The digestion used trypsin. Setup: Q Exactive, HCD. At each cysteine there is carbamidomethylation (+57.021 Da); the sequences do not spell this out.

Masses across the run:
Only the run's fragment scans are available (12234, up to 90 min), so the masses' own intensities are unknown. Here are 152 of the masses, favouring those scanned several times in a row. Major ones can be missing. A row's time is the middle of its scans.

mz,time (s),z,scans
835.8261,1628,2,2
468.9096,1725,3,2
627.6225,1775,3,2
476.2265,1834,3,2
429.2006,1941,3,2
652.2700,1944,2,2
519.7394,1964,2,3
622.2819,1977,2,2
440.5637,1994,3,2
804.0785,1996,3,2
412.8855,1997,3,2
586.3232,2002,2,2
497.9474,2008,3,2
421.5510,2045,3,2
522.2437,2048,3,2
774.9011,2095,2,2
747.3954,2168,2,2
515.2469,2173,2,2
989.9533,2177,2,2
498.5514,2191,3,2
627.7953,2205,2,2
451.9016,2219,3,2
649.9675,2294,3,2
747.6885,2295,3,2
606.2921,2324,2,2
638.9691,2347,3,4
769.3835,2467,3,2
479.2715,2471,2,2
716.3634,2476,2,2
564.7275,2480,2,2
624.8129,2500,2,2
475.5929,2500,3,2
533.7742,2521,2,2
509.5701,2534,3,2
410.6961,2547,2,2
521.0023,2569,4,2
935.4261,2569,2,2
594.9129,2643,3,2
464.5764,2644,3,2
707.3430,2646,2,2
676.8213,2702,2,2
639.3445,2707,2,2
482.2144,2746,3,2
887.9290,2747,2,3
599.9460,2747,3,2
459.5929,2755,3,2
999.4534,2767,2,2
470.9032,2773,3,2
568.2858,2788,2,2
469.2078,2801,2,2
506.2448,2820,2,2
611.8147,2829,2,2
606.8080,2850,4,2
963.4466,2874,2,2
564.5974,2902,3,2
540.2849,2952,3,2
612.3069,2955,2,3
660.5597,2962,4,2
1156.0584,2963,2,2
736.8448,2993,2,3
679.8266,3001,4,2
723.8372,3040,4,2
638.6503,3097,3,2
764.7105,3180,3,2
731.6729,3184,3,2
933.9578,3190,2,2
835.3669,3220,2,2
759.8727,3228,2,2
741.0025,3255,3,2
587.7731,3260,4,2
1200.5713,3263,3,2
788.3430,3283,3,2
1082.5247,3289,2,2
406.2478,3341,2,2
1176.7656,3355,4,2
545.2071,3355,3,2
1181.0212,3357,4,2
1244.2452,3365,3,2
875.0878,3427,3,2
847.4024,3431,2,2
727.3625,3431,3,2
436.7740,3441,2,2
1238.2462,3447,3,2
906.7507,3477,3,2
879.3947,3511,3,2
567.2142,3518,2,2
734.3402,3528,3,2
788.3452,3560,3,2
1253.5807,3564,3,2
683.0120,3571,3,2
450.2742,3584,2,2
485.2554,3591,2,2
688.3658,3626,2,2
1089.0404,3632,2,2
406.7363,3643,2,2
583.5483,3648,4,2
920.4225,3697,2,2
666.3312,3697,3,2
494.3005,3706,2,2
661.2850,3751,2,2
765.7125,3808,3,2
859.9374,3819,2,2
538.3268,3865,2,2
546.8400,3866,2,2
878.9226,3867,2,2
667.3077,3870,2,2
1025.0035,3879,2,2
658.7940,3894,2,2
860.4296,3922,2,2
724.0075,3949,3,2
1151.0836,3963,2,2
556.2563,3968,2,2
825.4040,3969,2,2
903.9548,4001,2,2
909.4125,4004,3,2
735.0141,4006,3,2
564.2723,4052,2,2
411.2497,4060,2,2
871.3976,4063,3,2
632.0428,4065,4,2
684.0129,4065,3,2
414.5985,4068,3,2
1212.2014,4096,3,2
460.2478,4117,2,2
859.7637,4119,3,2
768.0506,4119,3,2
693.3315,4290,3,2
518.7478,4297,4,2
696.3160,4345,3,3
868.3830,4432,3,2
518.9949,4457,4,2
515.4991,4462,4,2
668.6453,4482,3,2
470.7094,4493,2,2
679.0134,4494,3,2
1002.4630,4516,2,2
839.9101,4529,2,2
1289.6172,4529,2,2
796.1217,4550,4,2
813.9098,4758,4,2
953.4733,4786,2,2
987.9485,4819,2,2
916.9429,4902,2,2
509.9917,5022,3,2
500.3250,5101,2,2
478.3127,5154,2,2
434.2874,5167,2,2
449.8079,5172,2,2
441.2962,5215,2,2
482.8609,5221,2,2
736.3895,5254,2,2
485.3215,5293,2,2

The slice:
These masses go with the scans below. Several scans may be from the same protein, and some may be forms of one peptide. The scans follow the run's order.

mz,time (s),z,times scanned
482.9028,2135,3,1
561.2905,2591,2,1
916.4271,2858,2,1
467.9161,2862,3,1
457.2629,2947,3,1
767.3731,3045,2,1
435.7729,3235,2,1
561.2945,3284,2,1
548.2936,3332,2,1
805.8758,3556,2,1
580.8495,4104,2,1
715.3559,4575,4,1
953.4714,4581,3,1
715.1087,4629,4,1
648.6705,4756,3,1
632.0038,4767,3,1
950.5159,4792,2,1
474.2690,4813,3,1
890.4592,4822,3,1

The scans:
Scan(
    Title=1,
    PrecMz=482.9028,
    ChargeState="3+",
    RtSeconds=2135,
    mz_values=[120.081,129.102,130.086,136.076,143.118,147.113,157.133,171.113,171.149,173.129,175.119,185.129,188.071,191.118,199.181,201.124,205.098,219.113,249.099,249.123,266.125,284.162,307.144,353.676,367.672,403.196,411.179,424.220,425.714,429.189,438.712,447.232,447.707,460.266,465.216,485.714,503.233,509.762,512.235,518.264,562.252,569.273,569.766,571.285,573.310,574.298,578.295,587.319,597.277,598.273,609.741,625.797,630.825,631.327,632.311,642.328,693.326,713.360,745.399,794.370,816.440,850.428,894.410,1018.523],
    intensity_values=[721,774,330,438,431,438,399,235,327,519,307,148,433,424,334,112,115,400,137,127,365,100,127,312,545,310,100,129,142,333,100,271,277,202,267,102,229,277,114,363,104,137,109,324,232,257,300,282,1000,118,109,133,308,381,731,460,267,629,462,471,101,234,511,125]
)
Peptide: HQYPAHAAFGGYK - confident, 99%
Matched peaks: 120.081 is Imm-F | 129.102 is y1-H2O | 130.086 is y1-NH3 | 136.076 is Imm-Y | 147.113 is y1 | 249.099 is b2-NH3 | 266.125 is b2 | 367.672 is b6²⁺ | 403.196 is b7²⁺ | 411.179 is b3-H2O | 424.220 is y4 | 425.714 is y8²⁺ | 429.189 is b3 | 438.712 is b8²⁺ | 503.233 is b9-H2O²⁺ | 509.762 is y10²⁺ | 512.235 is b9²⁺ | 569.273 is b11²⁺ | 571.285 is y5 | 597.277 is b5 | 642.328 is y6 | 713.360 is y7 | 850.428 is y8 | 1018.523 is y10

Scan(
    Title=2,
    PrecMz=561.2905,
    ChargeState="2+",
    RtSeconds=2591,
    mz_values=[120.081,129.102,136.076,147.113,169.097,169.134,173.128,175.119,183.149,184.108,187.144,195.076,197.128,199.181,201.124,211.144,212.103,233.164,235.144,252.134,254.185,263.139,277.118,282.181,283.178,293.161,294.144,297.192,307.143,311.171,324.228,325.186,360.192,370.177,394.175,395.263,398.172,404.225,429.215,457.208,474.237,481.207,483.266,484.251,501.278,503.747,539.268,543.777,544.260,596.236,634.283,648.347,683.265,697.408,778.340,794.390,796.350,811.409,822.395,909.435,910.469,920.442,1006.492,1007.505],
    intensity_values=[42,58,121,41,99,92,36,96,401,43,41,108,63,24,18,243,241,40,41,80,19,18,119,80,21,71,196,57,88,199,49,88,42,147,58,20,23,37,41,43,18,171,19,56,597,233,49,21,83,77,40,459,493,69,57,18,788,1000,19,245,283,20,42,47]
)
Peptide: NPVYFPTQR - confident, 99%
Matched peaks: 120.081 is Imm-F | 136.076 is Imm-Y | 169.134 is internal-PV-CO | 175.119 is y1 | 184.108 is a2 | 195.076 is b2-NH3 | 197.128 is internal-PV | 212.103 is b2 | 235.144 is internal-VY-CO | 263.139 is internal-VY | 283.178 is a3 | 293.161 is b3-H2O | 294.144 is b3-NH3 | 311.171 is b3 | 360.192 is internal-PVY | 404.225 is y3 | 457.208 is b4-NH3 | 474.237 is b4 | 483.266 is y4-H2O | 484.251 is y4-NH3 | 501.278 is y4 | 648.347 is y5 | 794.390 is y6-NH3 | 811.409 is y6

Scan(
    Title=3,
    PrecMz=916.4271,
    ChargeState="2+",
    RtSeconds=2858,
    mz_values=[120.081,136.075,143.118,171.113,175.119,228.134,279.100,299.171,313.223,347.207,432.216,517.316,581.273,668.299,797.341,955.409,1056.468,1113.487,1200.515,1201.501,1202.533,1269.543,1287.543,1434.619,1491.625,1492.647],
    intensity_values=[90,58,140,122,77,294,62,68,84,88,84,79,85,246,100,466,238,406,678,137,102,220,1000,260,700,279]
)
Peptide: AVGLGFSSGTGTESNYER - confident, 99%
Matched peaks: 120.081 is Imm-F | 136.075 is Imm-Y | 143.118 is a2 | 171.113 is b2 | 175.119 is y1 | 228.134 is b3 | 581.273 is y4 | 668.299 is y5 | 797.341 is y6 | 955.409 is y8 | 1056.468 is y9 | 1113.487 is y10 | 1200.515 is y11 | 1269.543 is y12-H2O | 1287.543 is y12 | 1434.619 is y13 | 1491.625 is y14

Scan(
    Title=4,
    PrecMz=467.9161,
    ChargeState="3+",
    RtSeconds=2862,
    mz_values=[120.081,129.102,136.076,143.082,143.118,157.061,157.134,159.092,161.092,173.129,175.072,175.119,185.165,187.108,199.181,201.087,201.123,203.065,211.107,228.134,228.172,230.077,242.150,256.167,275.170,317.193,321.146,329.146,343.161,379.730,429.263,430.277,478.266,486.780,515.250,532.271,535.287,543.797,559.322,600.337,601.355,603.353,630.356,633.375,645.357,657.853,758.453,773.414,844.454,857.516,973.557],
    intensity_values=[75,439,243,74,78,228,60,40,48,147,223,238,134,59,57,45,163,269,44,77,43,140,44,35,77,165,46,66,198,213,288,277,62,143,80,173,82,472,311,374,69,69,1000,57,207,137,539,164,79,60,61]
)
Peptide: SDLNDVKAELAAR - confident, 99%
Matched peaks: 143.082 is internal-AA | 175.072 is a2 | 175.119 is y1 | 201.087 is internal-AE | 203.065 is b2 | 228.134 is internal-LN | 228.172 is internal-VK | 230.077 is internal-ND | 256.167 is internal-LAA | 317.193 is y3 | 329.146 is internal-NDV | 343.161 is internal-DLN | 379.730 is y7²⁺ | 429.263 is y8²⁺ | 430.277 is y4 | 478.266 is y9-NH3²⁺ | 486.780 is y9²⁺ | 535.287 is y10-NH3²⁺ | 543.797 is y10²⁺ | 559.322 is y5 | 600.337 is y11²⁺ | 630.356 is y6 | 657.853 is y12²⁺ | 758.453 is y7 | 857.516 is y8

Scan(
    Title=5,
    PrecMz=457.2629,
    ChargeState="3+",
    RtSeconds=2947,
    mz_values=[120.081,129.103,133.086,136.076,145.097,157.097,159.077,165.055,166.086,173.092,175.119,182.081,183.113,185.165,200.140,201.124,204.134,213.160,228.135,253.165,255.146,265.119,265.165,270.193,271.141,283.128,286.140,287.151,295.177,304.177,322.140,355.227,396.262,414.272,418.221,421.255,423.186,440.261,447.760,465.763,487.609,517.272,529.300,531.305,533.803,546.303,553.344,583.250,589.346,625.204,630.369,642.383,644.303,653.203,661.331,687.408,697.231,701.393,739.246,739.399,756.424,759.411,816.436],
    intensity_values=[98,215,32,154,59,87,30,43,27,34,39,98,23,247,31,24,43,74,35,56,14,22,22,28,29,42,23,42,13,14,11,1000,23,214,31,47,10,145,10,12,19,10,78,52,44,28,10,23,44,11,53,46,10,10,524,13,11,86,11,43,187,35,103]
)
Peptide: FRLEDIRPAPR - fairly confident, 95%
Matched peaks: 120.081 is Imm-F | 175.119 is y1 | 255.146 is y2-NH3 | 270.193 is internal-RL | 287.151 is b2-NH3 | 304.177 is b2 | 355.227 is y6²⁺ | 440.261 is y4 | 465.763 is b7²⁺ | 533.803 is y9²⁺ | 546.303 is b4 | 644.303 is b5-NH3 | 661.331 is b5

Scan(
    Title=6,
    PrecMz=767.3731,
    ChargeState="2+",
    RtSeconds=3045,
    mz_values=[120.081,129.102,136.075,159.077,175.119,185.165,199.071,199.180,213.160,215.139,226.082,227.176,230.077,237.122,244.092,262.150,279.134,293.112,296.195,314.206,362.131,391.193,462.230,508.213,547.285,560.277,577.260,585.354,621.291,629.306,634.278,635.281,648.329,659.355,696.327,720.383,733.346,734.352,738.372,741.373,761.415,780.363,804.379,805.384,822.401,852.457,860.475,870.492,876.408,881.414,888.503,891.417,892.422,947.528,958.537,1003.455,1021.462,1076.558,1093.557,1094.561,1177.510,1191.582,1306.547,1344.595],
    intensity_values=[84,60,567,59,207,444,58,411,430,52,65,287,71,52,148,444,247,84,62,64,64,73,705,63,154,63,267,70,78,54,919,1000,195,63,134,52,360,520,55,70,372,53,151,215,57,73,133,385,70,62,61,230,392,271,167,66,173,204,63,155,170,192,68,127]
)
Peptide: GGDLDESVLTTAAER - fairly confident, 90%
Matched peaks: 175.119 is y1 | 230.077 is b3 | 547.285 is y5 | 648.329 is y6 | 761.415 is y7 | 860.475 is y8 | 947.528 is y9 | 1076.558 is y10 | 1191.582 is y11

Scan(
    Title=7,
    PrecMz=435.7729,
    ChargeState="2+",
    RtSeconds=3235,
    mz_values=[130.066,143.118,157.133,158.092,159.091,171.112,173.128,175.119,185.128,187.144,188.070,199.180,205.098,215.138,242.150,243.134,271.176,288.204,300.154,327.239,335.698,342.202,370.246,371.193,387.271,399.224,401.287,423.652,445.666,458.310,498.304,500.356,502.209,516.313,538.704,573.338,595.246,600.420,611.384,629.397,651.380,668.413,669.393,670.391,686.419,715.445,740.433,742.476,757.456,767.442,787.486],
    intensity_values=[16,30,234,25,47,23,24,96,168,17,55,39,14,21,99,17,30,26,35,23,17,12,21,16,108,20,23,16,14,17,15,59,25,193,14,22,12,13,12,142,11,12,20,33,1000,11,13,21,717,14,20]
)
Peptide: LAVEAVLR - leaning, 70% / LQELVLR - doubtful, 10% / LALGDLLR - doubtful, 10%
The evidence is split between these peptides.
Matched peaks (first sequence): 143.118 is internal-AV-CO | 157.133 is a2 | 158.092 is y1-NH3 | 171.112 is internal-AV | 175.119 is y1 | 185.128 is b2 | 271.176 is y2-NH3 | 288.204 is y2 | 300.154 is internal-AVE | 370.246 is y3-NH3 | 371.193 is internal-AVEA | 387.271 is y3 | 399.224 is internal-VEAV | 458.310 is y4 | 668.413 is y6-H2O | 669.393 is y6-NH3 | 686.419 is y6 | 740.433 is y7-NH3 | 757.456 is y7

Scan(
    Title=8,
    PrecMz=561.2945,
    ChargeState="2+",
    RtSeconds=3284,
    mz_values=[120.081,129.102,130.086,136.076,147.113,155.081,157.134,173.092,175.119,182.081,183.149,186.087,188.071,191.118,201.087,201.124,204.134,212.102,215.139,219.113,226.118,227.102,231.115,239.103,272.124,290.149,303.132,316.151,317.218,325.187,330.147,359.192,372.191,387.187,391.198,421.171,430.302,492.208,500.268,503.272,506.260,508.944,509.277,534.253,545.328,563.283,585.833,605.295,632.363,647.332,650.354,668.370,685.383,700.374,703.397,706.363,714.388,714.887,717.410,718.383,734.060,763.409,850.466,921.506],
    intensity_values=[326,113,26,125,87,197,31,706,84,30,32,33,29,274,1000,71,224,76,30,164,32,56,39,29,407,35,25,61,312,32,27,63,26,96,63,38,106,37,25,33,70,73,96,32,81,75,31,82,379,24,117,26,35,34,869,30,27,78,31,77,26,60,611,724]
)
Peptide: AEAFASDILGK - confident, 99%
Matched peaks: 120.081 is Imm-F | 129.102 is y1-H2O | 130.086 is y1-NH3 | 147.113 is y1 | 173.092 is a2 | 191.118 is internal-AF-CO | 201.087 is b2 | 204.134 is y2 | 219.113 is internal-AF | 272.124 is b3 | 290.149 is internal-AFA | 316.151 is internal-SDI | 317.218 is y3 | 387.187 is internal-ASDI | 421.171 is internal-FASD | 430.302 is y4 | 545.328 is y5 | 632.363 is y6 | 685.383 is y7-H2O | 703.397 is y7 | 850.466 is y8 | 921.506 is y9

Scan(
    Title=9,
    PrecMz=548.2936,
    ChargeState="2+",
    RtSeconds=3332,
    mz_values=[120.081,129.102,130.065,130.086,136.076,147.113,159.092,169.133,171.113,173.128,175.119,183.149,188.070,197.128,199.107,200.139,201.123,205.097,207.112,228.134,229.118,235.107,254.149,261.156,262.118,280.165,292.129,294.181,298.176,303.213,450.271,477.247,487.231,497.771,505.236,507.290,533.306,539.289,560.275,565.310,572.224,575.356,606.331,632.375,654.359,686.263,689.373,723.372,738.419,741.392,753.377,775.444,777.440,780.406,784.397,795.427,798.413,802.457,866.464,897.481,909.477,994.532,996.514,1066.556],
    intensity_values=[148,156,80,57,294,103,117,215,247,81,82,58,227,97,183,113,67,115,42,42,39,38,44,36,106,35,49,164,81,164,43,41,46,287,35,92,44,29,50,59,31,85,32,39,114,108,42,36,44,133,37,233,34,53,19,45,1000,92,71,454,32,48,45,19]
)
Peptide: TPVGSFGGVFK - confident, 99%
Matched peaks: 120.081 is Imm-F | 129.102 is y1-H2O | 130.086 is y1-NH3 | 147.113 is y1 | 169.133 is internal-PV-CO | 171.113 is a2 | 197.128 is internal-PV | 199.107 is b2 | 205.097 is internal-FG | 207.112 is internal-SF-CO | 235.107 is internal-SF | 254.149 is y5²⁺ | 262.118 is internal-FGG | 280.165 is b3-H2O | 292.129 is internal-GSF | 294.181 is y2 | 298.176 is b3 | 450.271 is y4 | 497.771 is y10²⁺ | 507.290 is y5 | 539.289 is parent-H2O²⁺ | 654.359 is y6 | 741.392 is y7 | 780.406 is y8-H2O | 784.397 is b9-H2O | 798.413 is y8 | 897.481 is y9 | 994.532 is y10

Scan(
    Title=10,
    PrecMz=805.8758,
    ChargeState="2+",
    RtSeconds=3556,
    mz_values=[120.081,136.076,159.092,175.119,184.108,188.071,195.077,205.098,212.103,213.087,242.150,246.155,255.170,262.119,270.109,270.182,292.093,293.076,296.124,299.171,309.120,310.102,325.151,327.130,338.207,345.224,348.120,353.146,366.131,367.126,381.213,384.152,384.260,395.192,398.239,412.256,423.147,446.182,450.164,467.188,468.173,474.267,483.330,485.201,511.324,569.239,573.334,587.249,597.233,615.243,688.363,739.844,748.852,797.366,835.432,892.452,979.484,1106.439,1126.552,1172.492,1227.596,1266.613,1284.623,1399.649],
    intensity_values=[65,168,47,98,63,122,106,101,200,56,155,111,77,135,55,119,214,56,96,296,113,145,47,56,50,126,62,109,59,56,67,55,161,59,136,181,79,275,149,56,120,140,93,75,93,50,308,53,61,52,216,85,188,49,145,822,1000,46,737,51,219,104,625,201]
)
Peptide: NPDGTFSGFDVEVAR - confident, 99%
Matched peaks: 120.081 is Imm-F | 175.119 is y1 | 184.108 is a2 | 195.077 is b2-NH3 | 205.098 is internal-GF | 212.103 is b2 | 213.087 is internal-PD | 246.155 is y2 | 270.109 is internal-PDG | 309.120 is b3-H2O | 310.102 is b3-NH3 | 327.130 is b3 | 345.224 is y3 | 367.126 is b4-NH3 | 384.152 is b4 | 467.188 is b5-H2O | 468.173 is b5-NH3 | 474.267 is y4 | 485.201 is b5 | 573.334 is y5 | 615.243 is b6-NH3 | 688.363 is y6 | 739.844 is y14-H2O²⁺ | 748.852 is y14²⁺ | 797.366 is parent-NH3²⁺ | 835.432 is y7 | 892.452 is y8 | 979.484 is y9 | 1126.552 is y10 | 1227.596 is y11 | 1266.613 is y12-H2O | 1284.623 is y12 | 1399.649 is y13

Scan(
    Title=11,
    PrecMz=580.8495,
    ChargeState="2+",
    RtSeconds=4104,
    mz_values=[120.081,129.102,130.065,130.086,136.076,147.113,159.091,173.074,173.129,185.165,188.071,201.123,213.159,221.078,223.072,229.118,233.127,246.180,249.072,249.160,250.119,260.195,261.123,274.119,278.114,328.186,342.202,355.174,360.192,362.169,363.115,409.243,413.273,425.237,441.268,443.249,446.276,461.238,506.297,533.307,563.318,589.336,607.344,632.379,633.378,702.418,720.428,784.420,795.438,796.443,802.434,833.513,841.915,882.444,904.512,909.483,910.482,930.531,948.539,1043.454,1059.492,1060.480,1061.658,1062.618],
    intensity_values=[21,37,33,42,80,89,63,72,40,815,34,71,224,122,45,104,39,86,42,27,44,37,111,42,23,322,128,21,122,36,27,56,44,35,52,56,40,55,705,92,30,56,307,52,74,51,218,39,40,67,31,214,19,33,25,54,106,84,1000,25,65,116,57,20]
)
Peptide: VIDLLTPYVK - confident, 99%
Matched peaks: 129.102 is y1-H2O | 130.086 is y1-NH3 | 136.076 is Imm-Y | 147.113 is y1 | 185.165 is a2 | 201.123 is internal-ID-CO | 213.159 is b2 | 229.118 is internal-ID | 233.127 is internal-PY-CO | 246.180 is y2 | 261.123 is internal-PY | 328.186 is b3 | 342.202 is internal-IDL | 360.192 is internal-PYV | 362.169 is internal-TPY | 409.243 is y3 | 413.273 is a4 | 441.268 is b4 | 443.249 is internal-DLLT | 461.238 is internal-TPYV | 506.297 is y4 | 589.336 is y5-H2O | 607.344 is y5 | 702.418 is y6-H2O | 720.428 is y6 | 833.513 is y7 | 930.531 is y8-H2O | 948.539 is y8

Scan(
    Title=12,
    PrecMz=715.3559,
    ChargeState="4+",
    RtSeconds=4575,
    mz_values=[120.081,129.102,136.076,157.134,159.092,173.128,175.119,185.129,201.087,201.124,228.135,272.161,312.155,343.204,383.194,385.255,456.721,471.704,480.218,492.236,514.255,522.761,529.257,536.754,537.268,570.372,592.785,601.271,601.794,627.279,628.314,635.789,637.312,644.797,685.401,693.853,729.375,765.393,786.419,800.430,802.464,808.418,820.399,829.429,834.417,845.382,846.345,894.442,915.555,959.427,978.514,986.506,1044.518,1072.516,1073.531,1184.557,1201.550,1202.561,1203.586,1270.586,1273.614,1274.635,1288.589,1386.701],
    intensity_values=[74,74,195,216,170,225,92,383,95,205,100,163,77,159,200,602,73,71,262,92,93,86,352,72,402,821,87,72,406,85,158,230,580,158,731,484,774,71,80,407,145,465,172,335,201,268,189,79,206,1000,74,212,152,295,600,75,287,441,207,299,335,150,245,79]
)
Peptide: IADRMEENLESIALAESWDN(deam)GKPIR - confident, 99%
Matched peaks: 157.134 is a2 | 159.092 is Imm-W | 173.128 is internal-SI-CO | 175.119 is y1 | 185.129 is b2 | 201.087 is internal-AE | 201.124 is internal-SI | 228.135 is internal-NL | 272.161 is a3 | 343.204 is y6²⁺ | 385.255 is y3 | 471.704 is b8-NH3²⁺ | 480.218 is b8²⁺ | 536.754 is b9²⁺ | 537.268 is y9²⁺ | 570.372 is y5 | 592.785 is y10-H2O²⁺ | 601.271 is b10²⁺ | 601.794 is y10²⁺ | 628.314 is y11-H2O²⁺ | 635.789 is b11-H2O²⁺ | 637.312 is y11²⁺ | 644.797 is b11²⁺ | 685.401 is y6 | 693.853 is y12²⁺ | 729.375 is y13²⁺ | 800.430 is y7 | 820.399 is b15-NH3²⁺ | 829.429 is y15²⁺ | 845.382 is b7 | 959.427 is b8 | 986.506 is y8 | 1044.518 is a9 | 1072.516 is b9 | 1073.531 is y9 | 1184.557 is y10-H2O | 1201.550 is b10 | 1270.586 is b11-H2O | 1273.614 is y11 | 1288.589 is b11 | 1386.701 is y12

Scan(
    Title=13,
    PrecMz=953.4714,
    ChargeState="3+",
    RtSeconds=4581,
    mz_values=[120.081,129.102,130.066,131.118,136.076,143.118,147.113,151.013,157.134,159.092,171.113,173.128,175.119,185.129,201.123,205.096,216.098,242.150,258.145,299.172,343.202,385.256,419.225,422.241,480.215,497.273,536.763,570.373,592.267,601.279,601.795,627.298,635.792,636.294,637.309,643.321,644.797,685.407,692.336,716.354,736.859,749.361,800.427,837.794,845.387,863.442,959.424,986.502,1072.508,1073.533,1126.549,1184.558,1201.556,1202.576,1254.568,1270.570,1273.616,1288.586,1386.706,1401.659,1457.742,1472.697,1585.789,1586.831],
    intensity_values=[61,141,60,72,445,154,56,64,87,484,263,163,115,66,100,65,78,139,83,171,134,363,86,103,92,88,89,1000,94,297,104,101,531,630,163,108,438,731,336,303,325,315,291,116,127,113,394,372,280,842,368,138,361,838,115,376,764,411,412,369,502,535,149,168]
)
The same neutral mass as scan 12, at another charge and at about the same time. The peaks in common include that scan's y6²⁺, y7, y8, y9, y10²⁺, y11, y11²⁺ and y12.
Peptide: IADRMEENLESIALAESWDN(deam)GKPIR - confident, 99%
Matched peaks: 157.134 is a2 | 159.092 is Imm-W | 173.128 is internal-SI-CO | 175.119 is y1 | 185.129 is b2 | 201.123 is internal-SI | 343.202 is y6²⁺ | 385.256 is y3 | 480.215 is b8²⁺ | 536.763 is b9²⁺ | 570.373 is y5 | 592.267 is b10-H2O²⁺ | 601.279 is b10²⁺ | 601.795 is y10²⁺ | 635.792 is b11-H2O²⁺ | 636.294 is b11-NH3²⁺ | 637.309 is y11²⁺ | 644.797 is b11²⁺ | 685.407 is y6 | 692.336 is b12-H2O²⁺ | 736.859 is b13²⁺ | 800.427 is y7 | 845.387 is b7 | 959.424 is b8 | 986.502 is y8 | 1072.508 is b9 | 1073.533 is y9 | 1184.558 is y10-H2O | 1201.556 is b10 | 1202.576 is y10 | 1270.570 is b11-H2O | 1273.616 is y11 | 1288.586 is b11 | 1386.706 is y12 | 1401.659 is b12 | 1457.742 is y13 | 1472.697 is b13 | 1585.789 is b14

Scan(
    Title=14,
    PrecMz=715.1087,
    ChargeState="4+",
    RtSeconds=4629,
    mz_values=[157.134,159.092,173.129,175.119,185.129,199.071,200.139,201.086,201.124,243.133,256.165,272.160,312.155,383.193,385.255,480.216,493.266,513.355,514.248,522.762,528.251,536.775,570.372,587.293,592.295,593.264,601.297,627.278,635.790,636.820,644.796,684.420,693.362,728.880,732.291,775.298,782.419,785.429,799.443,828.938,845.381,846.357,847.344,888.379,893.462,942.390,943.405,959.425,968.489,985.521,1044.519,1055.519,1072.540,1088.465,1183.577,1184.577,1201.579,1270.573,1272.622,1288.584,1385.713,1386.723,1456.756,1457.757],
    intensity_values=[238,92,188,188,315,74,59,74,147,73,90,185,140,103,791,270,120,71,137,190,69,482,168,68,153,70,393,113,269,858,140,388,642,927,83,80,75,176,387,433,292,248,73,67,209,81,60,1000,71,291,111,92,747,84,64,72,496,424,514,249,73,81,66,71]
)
Relative to scan 13, this peptide measures about 0.99 Da lighter. Recurring here: that scan's b7, b8, b8²⁺, b11, b11²⁺, y1, y3 and y5. Moved by the same mass, divided by the ion's charge: scan 13's y6 to 684.420, y7 to 799.443, y8 to 985.521, y10²⁺ to 601.297, y11 to 1272.622.
Peptide: IADRMEENLESIALAESWDNGKPIR - confident, 99%
Matched peaks: 157.134 is a2 | 159.092 is Imm-W | 173.129 is internal-SI-CO | 175.119 is y1 | 185.129 is b2 | 201.086 is internal-AE | 201.124 is internal-SI | 243.133 is internal-LE | 256.165 is internal-ALA | 272.160 is a3 | 385.255 is y3 | 480.216 is b8²⁺ | 493.266 is y8²⁺ | 513.355 is y4 | 528.251 is b9-NH3²⁺ | 536.775 is y9²⁺ | 570.372 is y5 | 587.293 is b5 | 592.295 is y10-H2O²⁺ | 601.297 is y10²⁺ | 635.790 is b11-H2O²⁺ | 636.820 is y11²⁺ | 644.796 is b11²⁺ | 684.420 is y6 | 693.362 is y12²⁺ | 728.880 is y13²⁺ | 782.419 is y7-NH3 | 785.429 is y14²⁺ | 799.443 is y7 | 828.938 is y15²⁺ | 845.381 is b7 | 893.462 is y16²⁺ | 942.390 is b8-NH3 | 959.425 is b8 | 968.489 is y8-NH3 | 985.521 is y8 | 1055.519 is y9-NH3 | 1183.577 is y10-H2O | 1184.577 is y10-NH3 | 1270.573 is b11-H2O | 1272.622 is y11 | 1288.584 is b11 | 1385.713 is y12 | 1386.723 is y12 13C | 1456.756 is y13 | 1457.757 is y13 13C

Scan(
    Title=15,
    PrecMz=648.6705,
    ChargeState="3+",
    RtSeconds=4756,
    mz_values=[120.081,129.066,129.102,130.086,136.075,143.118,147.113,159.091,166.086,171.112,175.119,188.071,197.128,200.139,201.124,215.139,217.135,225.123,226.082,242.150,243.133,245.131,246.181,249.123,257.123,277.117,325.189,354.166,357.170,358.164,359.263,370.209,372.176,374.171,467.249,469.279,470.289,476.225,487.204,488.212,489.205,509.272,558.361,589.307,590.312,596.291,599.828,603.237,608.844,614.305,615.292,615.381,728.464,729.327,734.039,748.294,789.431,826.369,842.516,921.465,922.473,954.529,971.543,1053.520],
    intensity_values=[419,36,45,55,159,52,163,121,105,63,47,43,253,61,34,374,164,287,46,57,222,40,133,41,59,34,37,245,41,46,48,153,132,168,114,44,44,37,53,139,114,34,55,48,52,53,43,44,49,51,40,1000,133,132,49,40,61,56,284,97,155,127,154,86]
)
Peptide: EIELEDPFENLGAQLVK - confident, 99%
Matched peaks: 120.081 is Imm-F | 129.066 is internal-GA | 129.102 is y1-H2O | 130.086 is y1-NH3 | 143.118 is internal-LG-CO | 147.113 is y1 | 171.112 is internal-LG | 215.139 is a2 | 225.123 is b2-H2O | 242.150 is internal-QL | 243.133 is b2 | 246.181 is y2 | 249.123 is internal-FE-CO | 257.123 is internal-GAQ | 277.117 is internal-FE | 354.166 is b3-H2O | 359.263 is y3 | 370.209 is internal-LGAQ | 372.176 is b3 | 374.171 is internal-PFE | 467.249 is b4-H2O | 487.204 is internal-ELED | 488.212 is internal-PFEN | 558.361 is y5 | 596.291 is b5-H2O | 599.828 is y11-NH3²⁺ | 614.305 is b5 | 615.381 is y6 | 728.464 is y7 | 729.327 is b6 | 842.516 is y8 | 954.529 is y9-NH3 | 971.543 is y9

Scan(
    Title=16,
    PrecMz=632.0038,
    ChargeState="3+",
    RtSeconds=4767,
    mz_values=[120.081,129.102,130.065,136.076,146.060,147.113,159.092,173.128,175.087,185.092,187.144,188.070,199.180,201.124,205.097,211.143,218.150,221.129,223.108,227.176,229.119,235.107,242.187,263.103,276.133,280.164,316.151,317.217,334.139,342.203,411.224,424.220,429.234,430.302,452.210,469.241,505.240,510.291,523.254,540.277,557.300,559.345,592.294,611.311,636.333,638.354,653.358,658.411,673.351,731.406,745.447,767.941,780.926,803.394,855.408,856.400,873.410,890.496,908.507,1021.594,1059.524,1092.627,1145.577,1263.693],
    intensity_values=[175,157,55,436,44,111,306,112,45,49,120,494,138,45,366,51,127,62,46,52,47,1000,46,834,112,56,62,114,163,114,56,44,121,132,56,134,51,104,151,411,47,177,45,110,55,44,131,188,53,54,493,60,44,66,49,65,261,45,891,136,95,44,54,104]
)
Peptide: DFAPSLGNAIYSVELVAK - confident, 99%
Matched peaks: 120.081 is Imm-F | 129.102 is y1-H2O | 136.076 is Imm-Y | 147.113 is y1 | 185.092 is internal-PS | 201.124 is y2-NH3 | 218.150 is y2 | 229.119 is internal-VE | 235.107 is a2 | 263.103 is b2 | 316.151 is internal-SVE | 317.217 is y3 | 334.139 is b3 | 342.203 is internal-VEL | 429.234 is internal-SVEL | 430.302 is y4 | 469.241 is internal-PSLGN | 540.277 is internal-PSLGNA | 559.345 is y5 | 658.411 is y6 | 745.447 is y7 | 873.410 is b9 | 890.496 is y8-H2O | 908.507 is y8 | 1021.594 is y9 | 1092.627 is y10 | 1263.693 is y12

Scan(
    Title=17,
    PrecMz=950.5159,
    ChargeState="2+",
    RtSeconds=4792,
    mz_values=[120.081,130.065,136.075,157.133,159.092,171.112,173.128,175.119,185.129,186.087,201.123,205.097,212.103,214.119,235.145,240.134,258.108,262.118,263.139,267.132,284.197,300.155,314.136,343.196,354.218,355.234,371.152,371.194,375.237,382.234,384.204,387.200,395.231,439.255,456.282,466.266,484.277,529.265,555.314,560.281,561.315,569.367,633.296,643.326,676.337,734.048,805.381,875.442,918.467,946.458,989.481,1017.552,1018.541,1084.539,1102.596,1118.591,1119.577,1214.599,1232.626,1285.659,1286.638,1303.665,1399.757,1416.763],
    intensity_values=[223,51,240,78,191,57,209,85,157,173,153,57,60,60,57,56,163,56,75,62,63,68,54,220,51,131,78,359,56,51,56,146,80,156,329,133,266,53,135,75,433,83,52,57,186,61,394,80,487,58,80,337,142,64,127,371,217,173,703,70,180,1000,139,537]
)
Peptide: IAEGLLANTVIEDWTVR - confident, 99%
Matched peaks: 157.133 is a2 | 159.092 is Imm-W | 171.112 is internal-GL | 173.128 is internal-TV-CO | 175.119 is y1 | 185.129 is b2 | 186.087 is internal-AN | 201.123 is internal-TV | 258.108 is internal-AEG | 284.197 is internal-GLL | 300.155 is internal-EGL | 343.196 is a4 | 355.234 is internal-GLLA | 371.194 is b4 | 375.237 is y3 | 456.282 is a5 | 466.266 is b5-H2O | 484.277 is b5 | 561.315 is y4 | 643.326 is y11-H2O²⁺ | 676.337 is y5 | 805.381 is y6 | 918.467 is y7 | 1017.552 is y8 | 1118.591 is y9 | 1214.599 is y10-H2O | 1232.626 is y10 | 1285.659 is y11-H2O | 1286.638 is y11-NH3 | 1303.665 is y11 | 1416.763 is y12

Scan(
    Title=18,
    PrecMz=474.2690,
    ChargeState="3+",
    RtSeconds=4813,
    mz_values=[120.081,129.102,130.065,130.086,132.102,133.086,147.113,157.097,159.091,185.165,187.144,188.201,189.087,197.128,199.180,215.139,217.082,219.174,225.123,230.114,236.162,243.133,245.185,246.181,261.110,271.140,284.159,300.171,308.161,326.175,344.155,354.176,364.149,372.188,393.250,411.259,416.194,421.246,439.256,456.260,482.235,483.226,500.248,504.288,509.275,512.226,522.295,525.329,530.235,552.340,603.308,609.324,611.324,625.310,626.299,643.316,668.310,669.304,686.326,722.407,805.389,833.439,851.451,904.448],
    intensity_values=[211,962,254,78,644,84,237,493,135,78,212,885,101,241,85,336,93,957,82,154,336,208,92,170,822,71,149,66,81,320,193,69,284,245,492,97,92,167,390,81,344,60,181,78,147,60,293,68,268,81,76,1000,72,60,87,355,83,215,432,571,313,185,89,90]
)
Peptide: ELTLLELSEFVK - confident, 99%
Matched peaks: 120.081 is Imm-F | 129.102 is y1-H2O | 130.086 is y1-NH3 | 147.113 is y1 | 197.128 is y3²⁺ | 215.139 is a2 | 225.123 is b2-H2O | 243.133 is b2 | 246.181 is y2 | 326.175 is b3-H2O | 364.149 is internal-SEF | 393.250 is y3 | 439.256 is b4-H2O | 522.295 is y4 | 552.340 is b5-H2O | 609.324 is y5 | 722.407 is y6 | 833.439 is y7-H2O | 851.451 is y7

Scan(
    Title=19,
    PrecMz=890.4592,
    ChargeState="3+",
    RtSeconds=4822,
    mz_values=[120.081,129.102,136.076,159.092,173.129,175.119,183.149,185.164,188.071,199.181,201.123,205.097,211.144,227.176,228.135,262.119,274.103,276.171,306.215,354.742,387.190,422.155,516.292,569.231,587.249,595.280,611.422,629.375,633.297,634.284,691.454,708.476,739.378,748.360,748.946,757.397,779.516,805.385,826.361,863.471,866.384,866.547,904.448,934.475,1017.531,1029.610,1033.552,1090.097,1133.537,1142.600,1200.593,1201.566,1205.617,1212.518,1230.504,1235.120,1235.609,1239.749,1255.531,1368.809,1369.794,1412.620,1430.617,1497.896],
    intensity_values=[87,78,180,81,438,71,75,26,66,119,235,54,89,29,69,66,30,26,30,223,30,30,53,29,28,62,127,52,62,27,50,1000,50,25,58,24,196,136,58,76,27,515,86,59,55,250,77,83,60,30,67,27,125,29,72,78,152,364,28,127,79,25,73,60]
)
Peptide: SIADSMYEEFKEPLYSAPPLLLR - confident, 99%
Matched peaks: 120.081 is Imm-F | 136.076 is Imm-Y | 173.129 is a2 | 175.119 is y1 | 183.149 is internal-PL-CO | 199.181 is internal-LL-CO | 201.123 is b2 | 211.144 is internal-PL | 227.176 is internal-LL | 274.103 is internal-ADS | 276.171 is internal-FK | 306.215 is y5²⁺ | 354.742 is y6²⁺ | 387.190 is b4 | 422.155 is internal-YEE | 587.249 is b6-H2O | 611.422 is y5 | 691.454 is y6-NH3 | 708.476 is y6 | 748.946 is y13²⁺ | 779.516 is y7 | 866.547 is y8 | 1029.610 is y9 | 1235.120 is y21²⁺ | 1239.749 is y11 | 1430.617 is b12

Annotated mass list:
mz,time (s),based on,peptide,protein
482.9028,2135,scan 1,HQYPAHAAFGGYK,-
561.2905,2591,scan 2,NPVYFPTQR,-
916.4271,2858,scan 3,AVGLGFSSGTGTESNYER,-
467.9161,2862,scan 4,SDLNDVKAELAAR,-
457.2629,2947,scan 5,FRLEDIRPAPR,-
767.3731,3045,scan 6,GGDLDESVLTTAAER,-
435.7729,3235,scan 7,LAVEAVLR (uncertain),"Cct2, if the peptide is right"
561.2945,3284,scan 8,AEAFASDILGK,-
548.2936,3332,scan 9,TPVGSFGGVFK,-
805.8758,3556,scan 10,NPDGTFSGFDVEVAR,-
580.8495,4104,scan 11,VIDLLTPYVK,-
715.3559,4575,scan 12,IADRMEENLESIALAESWDN(deam)GKPIR,-
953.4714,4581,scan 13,IADRMEENLESIALAESWDN(deam)GKPIR,-
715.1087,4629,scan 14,IADRMEENLESIALAESWDNGKPIR,-
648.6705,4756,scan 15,EIELEDPFENLGAQLVK,-
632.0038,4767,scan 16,DFAPSLGNAIYSVELVAK,-
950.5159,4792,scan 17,IAEGLLANTVIEDWTVR,-
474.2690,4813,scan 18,ELTLLELSEFVK,-
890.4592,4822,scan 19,SIADSMYEEFKEPLYSAPPLLLR,-